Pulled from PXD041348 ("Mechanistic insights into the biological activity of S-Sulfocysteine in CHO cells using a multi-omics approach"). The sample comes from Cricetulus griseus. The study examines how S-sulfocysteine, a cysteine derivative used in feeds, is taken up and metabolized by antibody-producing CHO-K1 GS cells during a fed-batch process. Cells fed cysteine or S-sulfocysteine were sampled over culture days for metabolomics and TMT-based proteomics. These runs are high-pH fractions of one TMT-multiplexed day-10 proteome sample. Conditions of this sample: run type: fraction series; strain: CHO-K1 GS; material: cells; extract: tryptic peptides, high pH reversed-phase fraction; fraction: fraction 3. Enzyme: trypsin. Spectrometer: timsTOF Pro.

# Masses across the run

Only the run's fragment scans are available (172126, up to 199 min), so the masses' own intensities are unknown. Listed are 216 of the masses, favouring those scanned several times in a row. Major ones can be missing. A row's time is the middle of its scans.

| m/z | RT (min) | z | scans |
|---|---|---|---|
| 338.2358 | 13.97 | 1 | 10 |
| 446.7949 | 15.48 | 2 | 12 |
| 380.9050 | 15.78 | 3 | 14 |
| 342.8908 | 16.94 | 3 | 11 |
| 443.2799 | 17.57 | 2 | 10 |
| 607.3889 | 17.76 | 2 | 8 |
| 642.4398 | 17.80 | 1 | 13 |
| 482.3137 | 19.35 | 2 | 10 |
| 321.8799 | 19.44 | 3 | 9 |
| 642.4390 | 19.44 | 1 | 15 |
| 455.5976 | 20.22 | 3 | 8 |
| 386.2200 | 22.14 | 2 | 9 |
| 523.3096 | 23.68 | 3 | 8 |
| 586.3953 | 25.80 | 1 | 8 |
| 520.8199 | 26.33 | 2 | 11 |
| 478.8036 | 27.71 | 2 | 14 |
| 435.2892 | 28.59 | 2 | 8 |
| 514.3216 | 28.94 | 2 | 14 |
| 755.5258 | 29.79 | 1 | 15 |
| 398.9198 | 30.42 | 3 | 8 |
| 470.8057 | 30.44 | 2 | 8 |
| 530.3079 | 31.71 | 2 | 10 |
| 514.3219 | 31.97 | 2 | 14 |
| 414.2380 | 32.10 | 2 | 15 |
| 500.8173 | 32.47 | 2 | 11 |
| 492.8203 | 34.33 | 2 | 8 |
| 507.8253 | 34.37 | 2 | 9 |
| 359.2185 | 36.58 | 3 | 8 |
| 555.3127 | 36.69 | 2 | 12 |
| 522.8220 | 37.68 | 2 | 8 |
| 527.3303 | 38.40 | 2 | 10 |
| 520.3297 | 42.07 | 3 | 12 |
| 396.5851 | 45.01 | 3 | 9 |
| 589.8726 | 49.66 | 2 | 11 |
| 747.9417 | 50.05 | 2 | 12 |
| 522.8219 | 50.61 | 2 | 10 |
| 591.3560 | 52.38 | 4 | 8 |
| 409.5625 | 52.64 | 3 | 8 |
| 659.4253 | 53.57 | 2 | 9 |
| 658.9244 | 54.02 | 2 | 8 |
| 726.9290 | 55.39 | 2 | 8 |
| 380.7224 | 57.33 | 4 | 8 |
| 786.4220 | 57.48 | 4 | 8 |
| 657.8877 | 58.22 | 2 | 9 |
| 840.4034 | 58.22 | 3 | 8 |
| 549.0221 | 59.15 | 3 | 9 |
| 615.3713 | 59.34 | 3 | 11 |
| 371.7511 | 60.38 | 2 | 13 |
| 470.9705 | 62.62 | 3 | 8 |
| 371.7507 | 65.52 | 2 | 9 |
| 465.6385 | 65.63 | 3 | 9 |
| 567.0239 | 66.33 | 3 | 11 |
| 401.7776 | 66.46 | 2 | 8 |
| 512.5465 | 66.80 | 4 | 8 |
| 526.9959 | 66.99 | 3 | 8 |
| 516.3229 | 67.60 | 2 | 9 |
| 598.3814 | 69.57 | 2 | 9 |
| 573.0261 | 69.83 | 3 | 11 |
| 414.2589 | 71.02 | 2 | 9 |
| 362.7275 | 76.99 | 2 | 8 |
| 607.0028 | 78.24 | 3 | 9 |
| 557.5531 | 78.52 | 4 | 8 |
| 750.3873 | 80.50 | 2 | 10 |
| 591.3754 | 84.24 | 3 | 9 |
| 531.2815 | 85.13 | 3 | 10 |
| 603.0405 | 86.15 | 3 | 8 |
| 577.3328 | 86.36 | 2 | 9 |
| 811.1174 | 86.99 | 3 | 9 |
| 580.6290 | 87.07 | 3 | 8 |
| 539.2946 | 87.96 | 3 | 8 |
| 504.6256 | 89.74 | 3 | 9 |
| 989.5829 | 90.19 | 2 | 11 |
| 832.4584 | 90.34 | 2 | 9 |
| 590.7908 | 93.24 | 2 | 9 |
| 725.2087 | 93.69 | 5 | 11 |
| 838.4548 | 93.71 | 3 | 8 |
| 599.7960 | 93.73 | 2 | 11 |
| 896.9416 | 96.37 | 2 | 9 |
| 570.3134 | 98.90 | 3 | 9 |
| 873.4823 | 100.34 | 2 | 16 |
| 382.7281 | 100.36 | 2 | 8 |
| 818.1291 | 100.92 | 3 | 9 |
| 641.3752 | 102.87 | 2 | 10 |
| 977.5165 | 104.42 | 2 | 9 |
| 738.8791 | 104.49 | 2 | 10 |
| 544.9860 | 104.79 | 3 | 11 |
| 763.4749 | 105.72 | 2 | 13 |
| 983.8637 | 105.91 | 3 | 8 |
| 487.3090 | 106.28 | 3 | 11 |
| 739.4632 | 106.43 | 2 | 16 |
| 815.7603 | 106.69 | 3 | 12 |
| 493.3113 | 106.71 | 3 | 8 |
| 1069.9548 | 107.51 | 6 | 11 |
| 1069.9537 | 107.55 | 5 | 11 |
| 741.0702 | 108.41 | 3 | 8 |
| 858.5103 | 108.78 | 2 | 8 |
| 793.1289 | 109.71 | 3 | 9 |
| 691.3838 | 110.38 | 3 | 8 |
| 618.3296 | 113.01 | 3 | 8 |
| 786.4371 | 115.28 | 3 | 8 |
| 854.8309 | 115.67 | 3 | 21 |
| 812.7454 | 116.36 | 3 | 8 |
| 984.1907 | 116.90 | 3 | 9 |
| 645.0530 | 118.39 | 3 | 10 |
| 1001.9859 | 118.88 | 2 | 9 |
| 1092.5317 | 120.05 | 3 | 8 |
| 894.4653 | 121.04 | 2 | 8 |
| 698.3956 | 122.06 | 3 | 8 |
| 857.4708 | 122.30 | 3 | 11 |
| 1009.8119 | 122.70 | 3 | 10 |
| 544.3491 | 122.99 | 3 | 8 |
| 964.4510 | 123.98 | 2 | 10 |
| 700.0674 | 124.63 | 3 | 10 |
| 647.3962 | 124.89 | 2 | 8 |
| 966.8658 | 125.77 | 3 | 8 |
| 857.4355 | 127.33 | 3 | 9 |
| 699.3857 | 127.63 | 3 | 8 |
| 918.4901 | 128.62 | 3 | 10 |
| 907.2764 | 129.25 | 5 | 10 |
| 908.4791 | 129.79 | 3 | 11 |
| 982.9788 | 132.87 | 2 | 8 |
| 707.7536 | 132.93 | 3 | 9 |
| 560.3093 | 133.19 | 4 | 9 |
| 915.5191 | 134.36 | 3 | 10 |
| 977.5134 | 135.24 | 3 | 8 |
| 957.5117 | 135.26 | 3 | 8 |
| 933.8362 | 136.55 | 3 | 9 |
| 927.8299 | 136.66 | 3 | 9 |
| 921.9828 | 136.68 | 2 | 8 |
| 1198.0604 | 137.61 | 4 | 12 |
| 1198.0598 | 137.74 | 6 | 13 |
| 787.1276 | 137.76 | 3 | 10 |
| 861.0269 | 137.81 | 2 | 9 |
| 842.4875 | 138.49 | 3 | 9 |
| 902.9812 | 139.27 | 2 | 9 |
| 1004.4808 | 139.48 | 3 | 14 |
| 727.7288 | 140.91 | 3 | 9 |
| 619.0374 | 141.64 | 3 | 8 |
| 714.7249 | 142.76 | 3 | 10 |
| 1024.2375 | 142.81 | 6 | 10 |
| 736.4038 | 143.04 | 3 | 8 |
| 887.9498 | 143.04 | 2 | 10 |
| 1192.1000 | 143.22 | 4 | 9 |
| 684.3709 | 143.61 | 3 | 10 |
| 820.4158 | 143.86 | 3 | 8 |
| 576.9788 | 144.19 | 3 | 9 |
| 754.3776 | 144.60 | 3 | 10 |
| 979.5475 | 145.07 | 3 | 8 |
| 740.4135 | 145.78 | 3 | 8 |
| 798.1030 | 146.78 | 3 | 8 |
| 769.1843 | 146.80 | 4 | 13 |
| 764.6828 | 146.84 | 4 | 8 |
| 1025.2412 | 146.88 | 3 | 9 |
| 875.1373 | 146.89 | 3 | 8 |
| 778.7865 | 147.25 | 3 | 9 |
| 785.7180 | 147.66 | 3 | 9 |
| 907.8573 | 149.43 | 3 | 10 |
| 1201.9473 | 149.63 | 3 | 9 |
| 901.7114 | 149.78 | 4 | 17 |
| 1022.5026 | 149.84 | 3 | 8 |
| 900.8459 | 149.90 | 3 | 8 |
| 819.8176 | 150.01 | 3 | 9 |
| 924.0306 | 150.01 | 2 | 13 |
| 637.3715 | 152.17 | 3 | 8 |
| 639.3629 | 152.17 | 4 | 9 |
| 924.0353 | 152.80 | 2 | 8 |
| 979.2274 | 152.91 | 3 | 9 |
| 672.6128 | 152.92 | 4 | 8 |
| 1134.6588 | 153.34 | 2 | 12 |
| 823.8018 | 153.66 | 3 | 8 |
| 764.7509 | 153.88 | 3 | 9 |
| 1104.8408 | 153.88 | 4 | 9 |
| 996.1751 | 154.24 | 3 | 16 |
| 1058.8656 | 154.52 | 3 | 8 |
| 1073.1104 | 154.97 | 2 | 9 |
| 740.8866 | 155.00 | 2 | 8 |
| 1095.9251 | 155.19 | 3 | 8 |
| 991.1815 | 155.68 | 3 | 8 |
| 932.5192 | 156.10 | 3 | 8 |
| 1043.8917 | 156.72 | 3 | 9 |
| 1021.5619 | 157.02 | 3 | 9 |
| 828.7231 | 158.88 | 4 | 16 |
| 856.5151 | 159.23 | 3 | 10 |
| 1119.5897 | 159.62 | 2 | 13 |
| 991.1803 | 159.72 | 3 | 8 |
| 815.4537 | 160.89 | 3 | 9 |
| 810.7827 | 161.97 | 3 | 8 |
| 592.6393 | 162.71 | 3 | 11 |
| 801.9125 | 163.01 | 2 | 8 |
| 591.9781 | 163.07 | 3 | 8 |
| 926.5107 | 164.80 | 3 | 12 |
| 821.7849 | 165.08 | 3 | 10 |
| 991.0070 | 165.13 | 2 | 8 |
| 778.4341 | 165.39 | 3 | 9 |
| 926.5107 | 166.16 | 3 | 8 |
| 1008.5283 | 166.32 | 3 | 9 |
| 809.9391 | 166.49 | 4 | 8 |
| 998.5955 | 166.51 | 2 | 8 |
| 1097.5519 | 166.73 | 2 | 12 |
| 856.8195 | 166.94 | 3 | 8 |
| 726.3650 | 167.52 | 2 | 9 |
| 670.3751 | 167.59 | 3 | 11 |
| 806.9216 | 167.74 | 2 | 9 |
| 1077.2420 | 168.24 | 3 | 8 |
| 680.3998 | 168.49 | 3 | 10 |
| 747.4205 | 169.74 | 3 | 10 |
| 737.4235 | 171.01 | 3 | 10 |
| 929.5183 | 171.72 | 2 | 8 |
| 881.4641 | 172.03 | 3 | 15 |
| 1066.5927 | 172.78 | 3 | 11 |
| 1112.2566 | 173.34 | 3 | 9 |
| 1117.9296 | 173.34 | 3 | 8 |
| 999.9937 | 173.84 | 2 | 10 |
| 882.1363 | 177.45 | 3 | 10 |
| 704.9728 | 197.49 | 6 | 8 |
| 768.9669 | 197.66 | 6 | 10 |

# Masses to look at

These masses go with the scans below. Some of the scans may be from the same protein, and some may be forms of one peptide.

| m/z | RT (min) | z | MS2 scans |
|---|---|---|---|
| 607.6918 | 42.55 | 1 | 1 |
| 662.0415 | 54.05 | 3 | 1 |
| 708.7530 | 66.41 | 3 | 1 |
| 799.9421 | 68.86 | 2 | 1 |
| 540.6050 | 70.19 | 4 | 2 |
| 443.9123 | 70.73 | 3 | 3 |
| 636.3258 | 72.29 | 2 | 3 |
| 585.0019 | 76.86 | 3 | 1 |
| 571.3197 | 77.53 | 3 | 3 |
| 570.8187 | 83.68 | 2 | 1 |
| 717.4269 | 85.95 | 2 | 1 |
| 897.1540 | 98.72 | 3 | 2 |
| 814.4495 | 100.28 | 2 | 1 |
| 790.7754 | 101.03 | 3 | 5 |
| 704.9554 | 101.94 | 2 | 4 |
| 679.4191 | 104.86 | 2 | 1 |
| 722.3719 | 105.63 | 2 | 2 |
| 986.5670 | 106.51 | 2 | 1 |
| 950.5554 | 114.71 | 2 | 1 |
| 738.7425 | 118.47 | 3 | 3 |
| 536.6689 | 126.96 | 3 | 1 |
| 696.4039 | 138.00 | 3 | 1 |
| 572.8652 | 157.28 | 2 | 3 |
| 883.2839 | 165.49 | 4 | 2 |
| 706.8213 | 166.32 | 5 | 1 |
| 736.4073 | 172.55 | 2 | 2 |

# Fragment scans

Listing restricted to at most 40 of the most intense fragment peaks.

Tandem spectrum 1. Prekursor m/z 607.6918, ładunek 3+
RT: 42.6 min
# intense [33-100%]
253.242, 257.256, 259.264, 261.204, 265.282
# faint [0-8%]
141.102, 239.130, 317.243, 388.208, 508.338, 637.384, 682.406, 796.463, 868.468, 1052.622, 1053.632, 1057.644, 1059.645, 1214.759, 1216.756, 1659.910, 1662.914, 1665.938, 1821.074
Peak annotations: 868.468: y(6) | 682.406: y(4) | 508.338: y(2)
Interpretation: [TMTpro]-SEK[TMTpro]GESSGK[TMTpro] (likely)
Source protein: Large ribosomal subunit protein uL4 (Rpl4, A0A9J7FZF7), if the peptide is right

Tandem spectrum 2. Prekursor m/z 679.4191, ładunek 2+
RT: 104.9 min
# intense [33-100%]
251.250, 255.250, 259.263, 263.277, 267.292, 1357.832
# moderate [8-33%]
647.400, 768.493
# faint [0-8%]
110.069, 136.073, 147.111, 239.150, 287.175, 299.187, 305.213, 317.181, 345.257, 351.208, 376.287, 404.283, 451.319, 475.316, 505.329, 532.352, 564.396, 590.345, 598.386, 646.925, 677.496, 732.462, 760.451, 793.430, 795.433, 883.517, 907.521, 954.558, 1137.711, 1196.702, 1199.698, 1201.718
Peak annotations: 1357.832: prec | 768.493: y(4) | 590.345: b(3) | 760.451: b(5) | 598.386: y(2) | 451.319: y(1) | 954.558: y(6) | 404.283: b(1) | 305.213: whole tag | 907.521: b(6) | 376.287: a(1) | 883.517: y(5) | 475.316: b(2)
Interpretation: [TMTpro]-VADGIFK[TMTpro] (possible); else [TMTpro]-VAGDIFK[TMTpro] (unlikely)
The order of two neighbouring residues is in doubt.

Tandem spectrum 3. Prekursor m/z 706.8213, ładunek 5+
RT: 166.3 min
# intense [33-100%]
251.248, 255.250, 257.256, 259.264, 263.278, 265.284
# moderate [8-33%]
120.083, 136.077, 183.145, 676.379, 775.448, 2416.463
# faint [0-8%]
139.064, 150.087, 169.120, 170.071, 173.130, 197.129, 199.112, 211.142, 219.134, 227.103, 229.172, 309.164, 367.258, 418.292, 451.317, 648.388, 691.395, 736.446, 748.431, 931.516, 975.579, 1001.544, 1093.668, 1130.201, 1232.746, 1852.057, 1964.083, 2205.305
Peak annotations: 775.448: b(4) | 676.379: b(3) | 136.077: imm. Y | 2416.463: y(13) | 1001.544: b(6) | 451.317: y(1) | 418.292: b(1) | 1232.746: y(5) | 648.388: a(3)
Interpretation: [TMTpro]-IEEVPELPLVVEDK[TMTpro]VEGYK[TMTpro]K[TMTpro] (probable)
Source protein: Large ribosomal subunit protein uL4 (Rpl4, A0A9J7FZF7)

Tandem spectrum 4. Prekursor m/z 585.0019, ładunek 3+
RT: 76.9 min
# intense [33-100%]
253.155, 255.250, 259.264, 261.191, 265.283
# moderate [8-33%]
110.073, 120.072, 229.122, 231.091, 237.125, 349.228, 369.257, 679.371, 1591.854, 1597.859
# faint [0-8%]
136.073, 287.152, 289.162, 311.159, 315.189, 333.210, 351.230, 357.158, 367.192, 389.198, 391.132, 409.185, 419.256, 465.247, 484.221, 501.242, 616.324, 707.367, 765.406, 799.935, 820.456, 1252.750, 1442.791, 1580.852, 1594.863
Peak annotations: 679.371: a(3) | 289.162: y(2) | 1252.750: b(5) | 707.367: b(3) | 501.242: y(4) | 484.221: y(4)-NH3 | 465.247: b(1) | 820.456: b(4)
Interpretation: [TMTpro]-C[Carbamidomethyl]LELK[TMTpro]PDNR (probable)
Source protein: Peroxisomal targeting signal 1 receptor (PEX5, Q920N5)

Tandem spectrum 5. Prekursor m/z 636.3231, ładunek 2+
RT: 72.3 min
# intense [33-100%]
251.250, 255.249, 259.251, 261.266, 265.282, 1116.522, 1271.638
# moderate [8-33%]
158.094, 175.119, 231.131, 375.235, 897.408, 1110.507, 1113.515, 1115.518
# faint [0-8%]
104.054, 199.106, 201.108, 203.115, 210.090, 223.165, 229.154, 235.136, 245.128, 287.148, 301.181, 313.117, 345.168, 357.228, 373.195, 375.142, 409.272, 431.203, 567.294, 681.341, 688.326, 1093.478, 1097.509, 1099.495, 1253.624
Peak annotations: 1271.638: prec | 175.119: y(1) | 158.094: y(1)-NH3 | 897.408: b(5) | 375.235: y(3) | 357.228: y(3)-H2O | 104.054: imm. M | 1097.509: b(7) | 567.294: b(2) | 287.148: y(5)-H2O^2+ | 681.341: b(3) | 245.128: y(2)-NH3 | 688.326: y(6)-NH3
Interpretation: [TMTpro]-MMNTDLSR (probable)
Source protein: Large ribosomal subunit protein uL4 (Rpl4, A0A9J7FZF7)

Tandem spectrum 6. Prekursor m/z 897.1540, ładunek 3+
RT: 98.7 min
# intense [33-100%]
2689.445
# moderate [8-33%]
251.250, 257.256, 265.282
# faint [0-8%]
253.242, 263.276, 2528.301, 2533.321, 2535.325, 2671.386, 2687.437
Peak annotations: 2689.445: prec
Interpretation: [Acetyl]-AC[Carbamidomethyl]ARPLISVYSEK[TMTpro]GESSGK[TMTpro] (possible)
Source protein: Large ribosomal subunit protein uL4 (Rpl4, A0A9J7FZF7), if the peptide is right

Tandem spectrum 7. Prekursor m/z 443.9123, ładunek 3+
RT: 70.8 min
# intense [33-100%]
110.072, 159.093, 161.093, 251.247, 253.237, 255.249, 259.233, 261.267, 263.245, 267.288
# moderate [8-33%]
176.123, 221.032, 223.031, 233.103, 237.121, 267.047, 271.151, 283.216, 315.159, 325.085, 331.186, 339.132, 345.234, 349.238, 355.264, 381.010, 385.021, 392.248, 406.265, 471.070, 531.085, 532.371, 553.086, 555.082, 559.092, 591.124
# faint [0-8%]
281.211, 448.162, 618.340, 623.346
Peak annotations: 110.072: imm. H | 159.093: imm. W | 392.248: b(1) | 618.340: b(3)
Interpretation: [TMTpro]-SPETWIHR (likely)
Source protein: Protein prenyltransferase alpha subunit repeat-containing protein 1 isoform X2 (LOC100765403, A0A9J7JGP2), if the peptide is right

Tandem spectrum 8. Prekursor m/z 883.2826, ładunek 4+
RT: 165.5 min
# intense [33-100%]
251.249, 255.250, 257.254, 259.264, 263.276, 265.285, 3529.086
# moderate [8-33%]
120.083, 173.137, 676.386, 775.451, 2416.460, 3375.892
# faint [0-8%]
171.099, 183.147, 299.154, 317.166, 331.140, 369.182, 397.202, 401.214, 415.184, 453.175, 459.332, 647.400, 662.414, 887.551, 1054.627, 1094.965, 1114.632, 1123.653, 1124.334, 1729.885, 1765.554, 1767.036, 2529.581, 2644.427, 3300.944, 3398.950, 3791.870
Same neutral mass as scan 3, at another charge. Recurring here: that scan's b(3), b(4) and y(13).
Peak annotations: 775.451: b(4) | 2416.460: y(13) | 676.386: b(3) | 1765.554: prec^2+ | 1114.632: b(7)
Interpretation: [TMTpro]-IEEVPELPLVVEDK[TMTpro]VEGYK[TMTpro]K[TMTpro] (possible)
Source protein: Large ribosomal subunit protein uL4 (Rpl4, A0A9J7FZF7), if the peptide is right

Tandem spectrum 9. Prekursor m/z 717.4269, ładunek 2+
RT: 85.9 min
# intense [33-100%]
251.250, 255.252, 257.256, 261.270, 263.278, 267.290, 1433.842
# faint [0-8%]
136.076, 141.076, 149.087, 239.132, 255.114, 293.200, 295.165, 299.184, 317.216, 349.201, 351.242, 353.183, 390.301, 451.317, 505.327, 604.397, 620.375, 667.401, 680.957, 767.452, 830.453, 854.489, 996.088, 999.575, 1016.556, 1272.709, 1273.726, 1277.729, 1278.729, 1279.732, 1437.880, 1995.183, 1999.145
Peak annotations: 1433.842: prec | 830.453: y(4) | 136.076: imm. Y | 604.397: b(3) | 505.327: b(2) | 767.452: b(4) | 1016.556: y(6) | 451.317: y(1) | 854.489: b(5) | 390.301: a(1)
Interpretation: [TMTpro]-ISVYSEK[TMTpro] (likely)
Source protein: Large ribosomal subunit protein uL4 (Rpl4, A0A9J7FZF7), if the peptide is right

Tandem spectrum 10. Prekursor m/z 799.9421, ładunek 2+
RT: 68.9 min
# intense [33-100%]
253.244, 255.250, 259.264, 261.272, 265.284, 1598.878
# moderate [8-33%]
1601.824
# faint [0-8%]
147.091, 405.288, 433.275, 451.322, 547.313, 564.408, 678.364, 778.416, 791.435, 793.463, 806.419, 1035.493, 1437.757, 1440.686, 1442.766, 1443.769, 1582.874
Peak annotations: 791.435: prec-NH3^2+ | 564.408: y(2) | 806.419: b(4) | 678.364: b(3) | 1035.493: b(6) | 547.313: b(2) | 433.275: b(1) | 451.322: y(1)
Interpretation: [TMTpro]-QNMQNDLK[TMTpro] (probable)
Source protein: Sorting nexin-7 (H671_1g2680, A0A061IJP7)

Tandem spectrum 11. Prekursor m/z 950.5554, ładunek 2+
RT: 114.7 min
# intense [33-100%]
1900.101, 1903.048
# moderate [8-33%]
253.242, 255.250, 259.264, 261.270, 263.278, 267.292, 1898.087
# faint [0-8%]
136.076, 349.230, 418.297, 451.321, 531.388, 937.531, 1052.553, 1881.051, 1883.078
Peak annotations: 1900.101: prec | 418.297: b(1) | 451.321: y(1) | 1052.553: b(6) | 937.531: b(5) | 531.388: b(2) | 136.076: imm. Y
Interpretation: [TMTpro]-IIYNEDNGIIK[TMTpro] (probable)
Source protein: Large ribosomal subunit protein uL4 (Rpl4, A0A9J7FZF7)

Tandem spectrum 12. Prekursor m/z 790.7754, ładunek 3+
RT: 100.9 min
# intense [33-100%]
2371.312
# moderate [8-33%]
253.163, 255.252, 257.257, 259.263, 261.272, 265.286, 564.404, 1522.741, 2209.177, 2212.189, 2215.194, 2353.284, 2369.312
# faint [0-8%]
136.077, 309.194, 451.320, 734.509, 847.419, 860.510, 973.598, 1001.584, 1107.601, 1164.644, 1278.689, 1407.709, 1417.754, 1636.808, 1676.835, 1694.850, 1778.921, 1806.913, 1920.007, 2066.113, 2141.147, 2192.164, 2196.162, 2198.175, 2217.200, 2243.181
Peak annotations: 564.404: y(2) | 1806.913: b(13) | 1001.584: b(6) | 847.419: b(12)^2+ | 1278.689: b(8) | 451.320: y(1) | 136.077: imm. Y | 1636.808: b(11) | 1920.007: b(14) | 1164.644: b(7) | 734.509: y(4) | 973.598: a(6) | 1778.921: a(13)
Interpretation: [TMTpro]-RGPC[Carbamidomethyl]IIYNEDNGIIK[TMTpro] (probable)
Source protein: Large ribosomal subunit protein uL4 (Rpl4, A0A9J7FZF7)

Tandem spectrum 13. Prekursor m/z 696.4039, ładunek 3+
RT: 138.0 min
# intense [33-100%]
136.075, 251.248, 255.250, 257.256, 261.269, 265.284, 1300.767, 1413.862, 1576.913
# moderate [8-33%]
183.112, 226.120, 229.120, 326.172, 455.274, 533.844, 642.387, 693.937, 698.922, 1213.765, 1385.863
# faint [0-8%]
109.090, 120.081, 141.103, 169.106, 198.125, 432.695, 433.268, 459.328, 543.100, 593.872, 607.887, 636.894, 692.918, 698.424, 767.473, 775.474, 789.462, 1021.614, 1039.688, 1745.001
Peak annotations: none
Interpretation: no confident match

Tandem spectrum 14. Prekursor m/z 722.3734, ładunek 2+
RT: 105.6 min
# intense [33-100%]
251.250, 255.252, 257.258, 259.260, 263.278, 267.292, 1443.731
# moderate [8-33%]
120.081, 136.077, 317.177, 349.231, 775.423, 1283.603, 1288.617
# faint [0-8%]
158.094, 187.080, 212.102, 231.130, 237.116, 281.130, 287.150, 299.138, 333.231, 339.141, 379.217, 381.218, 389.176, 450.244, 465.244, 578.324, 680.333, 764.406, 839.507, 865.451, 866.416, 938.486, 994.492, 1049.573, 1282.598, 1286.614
Peak annotations: 1443.731: prec | 120.081: imm. F | 158.094: y(1)-NH3 | 866.416: y(7) | 578.324: b(2) | 865.451: b(4) | 465.244: b(1) | 450.244: y(4) | 680.333: y(6) | 994.492: b(5) | 764.406: b(3)
Interpretation: [TMTpro]-C[Carbamidomethyl]IWTEGAFR (likely)
Source protein: Large ribosomal subunit protein uL4 (Rpl4, A0A9J7FZF7), if the peptide is right

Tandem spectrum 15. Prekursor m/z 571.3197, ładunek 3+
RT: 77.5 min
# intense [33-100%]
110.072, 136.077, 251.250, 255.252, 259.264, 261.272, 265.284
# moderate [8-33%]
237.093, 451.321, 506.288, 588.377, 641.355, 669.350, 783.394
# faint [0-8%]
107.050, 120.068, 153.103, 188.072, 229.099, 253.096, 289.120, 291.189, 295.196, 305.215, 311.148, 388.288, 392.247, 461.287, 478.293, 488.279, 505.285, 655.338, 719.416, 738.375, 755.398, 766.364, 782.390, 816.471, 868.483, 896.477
Peak annotations: 136.077: imm. Y | 110.072: imm. H | 506.288: b(2) | 783.394: b(4) | 669.350: b(3) | 641.355: a(3) | 588.377: y(2) | 451.321: y(1) | 755.398: a(4) | 392.247: b(1) | 719.416: y(3) | 816.471: y(4) | 478.293: a(2) | 896.477: b(5) | 305.215: whole tag | 488.279: b(2)-H2O | 868.483: a(5) | 766.364: b(4)-NH3
Interpretation: [TMTpro]-SNYNLPMHK[TMTpro] (confident)
Source protein: Large ribosomal subunit protein uL4 (Rpl4, A0A9J7FZF7)

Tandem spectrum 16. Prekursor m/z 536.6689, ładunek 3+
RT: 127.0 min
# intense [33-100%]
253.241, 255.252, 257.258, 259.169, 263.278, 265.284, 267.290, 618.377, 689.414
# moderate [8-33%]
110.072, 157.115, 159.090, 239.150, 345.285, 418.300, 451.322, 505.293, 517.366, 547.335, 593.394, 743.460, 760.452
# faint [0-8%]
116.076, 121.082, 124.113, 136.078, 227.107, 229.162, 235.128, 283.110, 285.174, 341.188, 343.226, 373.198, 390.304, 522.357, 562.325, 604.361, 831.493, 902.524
Peak annotations: 618.377: b(3) | 689.414: b(4) | 547.335: b(2) | 760.452: b(5) | 451.322: y(1) | 418.300: b(1) | 593.394: y(3) | 831.493: b(6) | 390.304: a(1) | 522.357: y(2) | 902.524: b(7)
Interpretation: [TMTpro]-LEAAAAALAAK[TMTpro] (confident)
Source protein: Large ribosomal subunit protein uL4 (Rpl4, A0A9J7FZF7)

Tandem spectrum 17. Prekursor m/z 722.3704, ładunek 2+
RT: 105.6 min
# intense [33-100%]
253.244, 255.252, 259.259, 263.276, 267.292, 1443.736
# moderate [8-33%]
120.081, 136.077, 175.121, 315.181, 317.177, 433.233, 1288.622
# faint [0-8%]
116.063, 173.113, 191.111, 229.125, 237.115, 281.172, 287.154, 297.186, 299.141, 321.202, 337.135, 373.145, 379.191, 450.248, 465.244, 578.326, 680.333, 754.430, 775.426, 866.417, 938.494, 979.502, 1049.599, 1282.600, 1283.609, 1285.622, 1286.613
Peak annotations: 1443.736: prec | 120.081: imm. F | 175.121: y(1) | 578.326: b(2) | 450.248: y(4) | 979.502: y(8) | 465.244: b(1) | 866.417: y(7) | 680.333: y(6)
Interpretation: [TMTpro]-C[Carbamidomethyl]IWTEGAFR (likely)
Source protein: Large ribosomal subunit protein uL4 (Rpl4, A0A9J7FZF7), if the peptide is right

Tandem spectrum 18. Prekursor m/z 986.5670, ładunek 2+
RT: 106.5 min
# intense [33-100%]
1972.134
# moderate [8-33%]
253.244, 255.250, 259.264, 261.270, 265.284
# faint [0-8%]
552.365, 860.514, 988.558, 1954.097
Peak annotations: 1972.134: prec | 860.514: b(5) | 552.365: y(2)
Interpretation: [TMTpro]-QVQTVGFENITK[TMTpro] (possible)
Source protein: Tubulin-specific chaperone E (Tbce, A0A8C2MZP0), if the peptide is right

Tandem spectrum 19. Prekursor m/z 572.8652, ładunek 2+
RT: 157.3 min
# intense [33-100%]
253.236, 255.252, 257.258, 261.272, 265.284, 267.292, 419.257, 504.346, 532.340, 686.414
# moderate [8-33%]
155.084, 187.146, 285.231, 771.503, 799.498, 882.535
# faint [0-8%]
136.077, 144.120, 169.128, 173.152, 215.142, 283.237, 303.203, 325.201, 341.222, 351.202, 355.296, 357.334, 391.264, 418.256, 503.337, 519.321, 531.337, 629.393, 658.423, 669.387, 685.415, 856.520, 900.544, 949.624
Peak annotations: 686.414: b(4) | 532.340: b(2) | 419.257: b(1) | 504.346: a(2) | 771.503: a(5) | 799.498: b(5) | 882.535: b(6)-H2O | 629.393: b(3) | 391.264: a(1) | 658.423: a(4) | 900.544: b(6) | 669.387: b(4)-NH3
Interpretation: [TMTpro]-NIPGITLL (confident)
Source protein: Large ribosomal subunit protein uL4 (Rpl4, A0A9J7FZF7)

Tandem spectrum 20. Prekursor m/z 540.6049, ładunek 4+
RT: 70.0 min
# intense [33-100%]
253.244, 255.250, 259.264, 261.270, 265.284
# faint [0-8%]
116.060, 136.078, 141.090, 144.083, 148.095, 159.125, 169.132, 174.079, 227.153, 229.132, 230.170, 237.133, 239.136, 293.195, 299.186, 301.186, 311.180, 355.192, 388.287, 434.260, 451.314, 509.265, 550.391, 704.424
Peak annotations: 434.260: b(1) | 451.314: y(1) | 550.391: y(2)
Interpretation: [TMTpro]-EK[TMTpro]K[TMTpro]PVDVK[TMTpro] (probable)
Source protein: Large ribosomal subunit protein uL4 (Rpl4, A0A9J7FZF7)

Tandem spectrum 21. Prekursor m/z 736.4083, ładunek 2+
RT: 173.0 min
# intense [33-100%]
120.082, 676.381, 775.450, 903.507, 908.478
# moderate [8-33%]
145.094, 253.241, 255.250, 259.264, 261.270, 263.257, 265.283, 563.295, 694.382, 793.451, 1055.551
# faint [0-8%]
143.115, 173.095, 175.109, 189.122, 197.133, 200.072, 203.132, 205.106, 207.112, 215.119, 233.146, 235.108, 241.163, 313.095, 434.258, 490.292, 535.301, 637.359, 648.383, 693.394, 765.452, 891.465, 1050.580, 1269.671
Peak annotations: 120.082: imm. F | 908.478: b(6) | 694.382: b(4) | 793.451: b(5) | 1055.551: b(7) | 490.292: b(2) | 637.359: b(3) | 1269.671: b(9) | 765.452: a(5)
Interpretation: [TMTpro]-ANFGVDFLTAL (confident)
Source protein: Tubulin-specific chaperone E (Tbce, A0A8C2MZP0)

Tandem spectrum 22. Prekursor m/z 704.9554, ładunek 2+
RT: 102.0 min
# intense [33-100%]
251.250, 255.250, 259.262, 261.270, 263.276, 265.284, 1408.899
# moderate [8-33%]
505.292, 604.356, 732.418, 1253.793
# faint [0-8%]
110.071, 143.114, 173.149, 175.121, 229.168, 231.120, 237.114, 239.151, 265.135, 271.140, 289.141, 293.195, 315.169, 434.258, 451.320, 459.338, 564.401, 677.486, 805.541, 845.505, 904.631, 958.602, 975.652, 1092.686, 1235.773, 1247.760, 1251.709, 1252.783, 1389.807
Peak annotations: 1408.899: prec | 732.418: b(4) | 604.356: b(3) | 505.292: b(2) | 677.486: y(3) | 805.541: y(4) | 564.401: y(2) | 434.258: b(1) | 958.602: b(6) | 845.505: b(5) | 451.320: y(1) | 904.631: y(5) | 975.652: y(6)
Interpretation: [TMTpro]-EAVQLLK[TMTpro] (probable)
Source protein: Large ribosomal subunit protein uL4 (Rpl4, A0A9J7FZF7)

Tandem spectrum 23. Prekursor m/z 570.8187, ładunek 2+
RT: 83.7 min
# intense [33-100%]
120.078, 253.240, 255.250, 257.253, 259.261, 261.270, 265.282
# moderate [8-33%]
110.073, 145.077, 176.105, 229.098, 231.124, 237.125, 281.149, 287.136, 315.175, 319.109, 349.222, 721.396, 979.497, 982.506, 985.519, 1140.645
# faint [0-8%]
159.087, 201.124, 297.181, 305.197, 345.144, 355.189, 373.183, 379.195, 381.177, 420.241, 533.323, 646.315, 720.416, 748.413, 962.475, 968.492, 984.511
Peak annotations: 120.078: imm. F | 721.396: y(6) | 748.413: b(4) | 420.241: b(1) | 533.323: b(2) | 720.416: a(4)
Interpretation: [TMTpro]-DITNAFR (probable)
Source protein: Protein prenyltransferase alpha subunit repeat-containing protein 1 isoform X2 (LOC100765403, A0A9J7JGP2)

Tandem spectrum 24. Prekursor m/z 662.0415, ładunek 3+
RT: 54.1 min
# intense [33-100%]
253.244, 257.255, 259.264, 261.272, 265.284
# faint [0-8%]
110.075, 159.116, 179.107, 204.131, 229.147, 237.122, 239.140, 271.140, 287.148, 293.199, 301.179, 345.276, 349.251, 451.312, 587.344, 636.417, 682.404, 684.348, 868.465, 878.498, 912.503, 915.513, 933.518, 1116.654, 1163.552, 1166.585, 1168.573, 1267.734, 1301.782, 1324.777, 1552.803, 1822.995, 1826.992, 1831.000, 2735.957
Peak annotations: 684.348: b(3) | 451.312: y(1) | 868.465: y(6) | 682.404: y(4) | 587.344: b(5)^2+ | 1116.654: b(4)
Interpretation: [TMTpro]-YSEK[TMTpro]GESSGK[TMTpro] (likely)
Source protein: Large ribosomal subunit protein uL4 (Rpl4, A0A9J7FZF7), if the peptide is right

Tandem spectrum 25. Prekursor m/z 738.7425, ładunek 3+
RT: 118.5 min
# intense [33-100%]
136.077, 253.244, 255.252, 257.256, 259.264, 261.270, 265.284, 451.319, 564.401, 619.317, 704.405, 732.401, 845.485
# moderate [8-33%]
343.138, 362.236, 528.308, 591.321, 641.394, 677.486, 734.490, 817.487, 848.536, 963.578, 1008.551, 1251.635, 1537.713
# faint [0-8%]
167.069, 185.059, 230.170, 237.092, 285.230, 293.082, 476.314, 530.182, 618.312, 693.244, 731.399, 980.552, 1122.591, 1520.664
Against scan 12, the neutral mass is about 156.10 Da lighter. Shared peaks include scan 12's y(1) and y(2). Moved by the same mass: scan 12's b(6) to 845.485 (b(5) here), b(7) to 1008.551 (b(6) here), b(8) to 1122.591 (b(7) here).
Peak annotations: 732.401: b(4) | 136.077: imm. Y | 564.401: y(2) | 845.485: b(5) | 619.317: b(3) | 451.319: y(1) | 704.405: a(4) | 1008.551: b(6) | 1537.713: b(11) | 362.236: b(1) | 591.321: a(3) | 677.486: y(3) | 817.487: a(5) | 963.578: y(6) | 1251.635: b(8) | 1122.591: b(7) | 980.552: a(6)
Interpretation: [TMTpro]-GPC[Carbamidomethyl]IIYNEDNGIIK[TMTpro] (confident)
Source protein: Large ribosomal subunit protein uL4 (Rpl4, A0A9J7FZF7)

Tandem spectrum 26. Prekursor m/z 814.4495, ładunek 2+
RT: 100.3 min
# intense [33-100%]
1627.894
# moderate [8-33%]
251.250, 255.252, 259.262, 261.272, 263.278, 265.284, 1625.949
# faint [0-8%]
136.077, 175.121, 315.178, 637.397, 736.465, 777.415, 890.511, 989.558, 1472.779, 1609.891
Peak annotations: 1627.894: prec | 136.077: imm. Y | 175.121: y(1) | 890.511: b(7)
Interpretation: [TMTpro]-GLGSGTLYIAESR (possible)
Source protein: Methylosome subunit pICln (Clns1a, A0A9J7FN44), if the peptide is right

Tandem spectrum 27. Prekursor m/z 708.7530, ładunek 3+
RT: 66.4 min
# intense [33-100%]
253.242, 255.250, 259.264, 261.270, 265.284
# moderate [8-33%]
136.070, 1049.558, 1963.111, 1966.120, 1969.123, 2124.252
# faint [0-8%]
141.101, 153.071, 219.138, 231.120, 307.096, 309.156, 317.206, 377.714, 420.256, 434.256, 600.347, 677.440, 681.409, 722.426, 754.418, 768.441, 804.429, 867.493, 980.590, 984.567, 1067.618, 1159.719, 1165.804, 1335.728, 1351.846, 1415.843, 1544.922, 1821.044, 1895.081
Peak annotations: 2124.252: prec | 768.441: y(4) | 681.409: y(3) | 1544.922: b(9) | 722.426: b(8)^2+
Interpretation: [TMTpro]-K[TMTpro]VQAGTYSTEK[TMTpro] (probable)
Source protein: Neuroguidin (Ngdn, G3HDG3)

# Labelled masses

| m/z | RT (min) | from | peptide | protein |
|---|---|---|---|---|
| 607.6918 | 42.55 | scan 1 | [TMTpro]-SEK[TMTpro]GESSGK[TMTpro] (uncertain) | Rpl4, if the peptide is right |
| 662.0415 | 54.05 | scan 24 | [TMTpro]-YSEK[TMTpro]GESSGK[TMTpro] (uncertain) | Rpl4, if the peptide is right |
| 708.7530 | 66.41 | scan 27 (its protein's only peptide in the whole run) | [TMTpro]-K[TMTpro]VQAGTYSTEK[TMTpro] | Ngdn (rests on one peptide) |
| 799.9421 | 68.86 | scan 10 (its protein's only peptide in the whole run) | [TMTpro]-QNMQNDLK[TMTpro] | Sorting nexin-7 (A0A061IJP7) (rests on one peptide) |
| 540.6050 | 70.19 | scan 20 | [TMTpro]-EK[TMTpro]K[TMTpro]PVDVK[TMTpro] | Rpl4 |
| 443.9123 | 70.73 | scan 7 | [TMTpro]-SPETWIHR (uncertain) | Protein prenyltransferase alpha subunit repeat-containing protein 1 isoform X2 (A0A9J7JGP2), if the peptide is right |
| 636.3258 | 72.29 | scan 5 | [TMTpro]-MMNTDLSR | Rpl4 |
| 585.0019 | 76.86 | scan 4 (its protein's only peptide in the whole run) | [TMTpro]-C[Carbamidomethyl]LELK[TMTpro]PDNR | PEX5 (rests on one peptide) |
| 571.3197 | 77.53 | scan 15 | [TMTpro]-SNYNLPMHK[TMTpro] | Rpl4 |
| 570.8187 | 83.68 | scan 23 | [TMTpro]-DITNAFR | Protein prenyltransferase alpha subunit repeat-containing protein 1 isoform X2 (A0A9J7JGP2) |
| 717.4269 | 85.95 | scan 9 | [TMTpro]-ISVYSEK[TMTpro] (uncertain) | Rpl4, if the peptide is right |
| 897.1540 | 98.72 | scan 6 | [Acetyl]-AC[Carbamidomethyl]ARPLISVYSEK[TMTpro]GESSGK[TMTpro] (uncertain) | Rpl4, if the peptide is right |
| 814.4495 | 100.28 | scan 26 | [TMTpro]-GLGSGTLYIAESR (uncertain) | Clns1a, if the peptide is right |
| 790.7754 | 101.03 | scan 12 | [TMTpro]-RGPC[Carbamidomethyl]IIYNEDNGIIK[TMTpro] | Rpl4 |
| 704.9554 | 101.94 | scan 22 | [TMTpro]-EAVQLLK[TMTpro] | Rpl4 |
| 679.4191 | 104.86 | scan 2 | [TMTpro]-VADGIFK[TMTpro] (only a guess) | - |
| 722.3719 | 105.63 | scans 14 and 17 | [TMTpro]-C[Carbamidomethyl]IWTEGAFR (uncertain) | Rpl4, if the peptide is right |
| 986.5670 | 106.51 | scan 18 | [TMTpro]-QVQTVGFENITK[TMTpro] (uncertain) | Tbce, if the peptide is right |
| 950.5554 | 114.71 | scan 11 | [TMTpro]-IIYNEDNGIIK[TMTpro] | Rpl4 |
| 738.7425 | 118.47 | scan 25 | [TMTpro]-GPC[Carbamidomethyl]IIYNEDNGIIK[TMTpro] | Rpl4 |
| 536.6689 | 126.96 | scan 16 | [TMTpro]-LEAAAAALAAK[TMTpro] | Rpl4 |
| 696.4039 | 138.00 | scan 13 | unlabelled | - |
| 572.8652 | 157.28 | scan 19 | [TMTpro]-NIPGITLL | Rpl4 |
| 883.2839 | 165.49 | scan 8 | [TMTpro]-IEEVPELPLVVEDK[TMTpro]VEGYK[TMTpro]K[TMTpro] (uncertain) | Rpl4, if the peptide is right |
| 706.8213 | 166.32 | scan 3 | [TMTpro]-IEEVPELPLVVEDK[TMTpro]VEGYK[TMTpro]K[TMTpro] | Rpl4 |
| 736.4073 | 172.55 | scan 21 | [TMTpro]-ANFGVDFLTAL | Tbce |

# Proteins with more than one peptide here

- Scans 3, 5, 11, 12, 15, 16, 19, 20, 22 and 25: 10 peptides of Large ribosomal subunit protein uL4 (Rpl4, A0A9J7FZF7). These scans cover residues 144-163, 166-172, 205-219, 223-230, 275-291, 354-364 and 380-387 of its 423 residues. Scans 1, 6, 8, 9, 14, 17 and 24 may belong here too.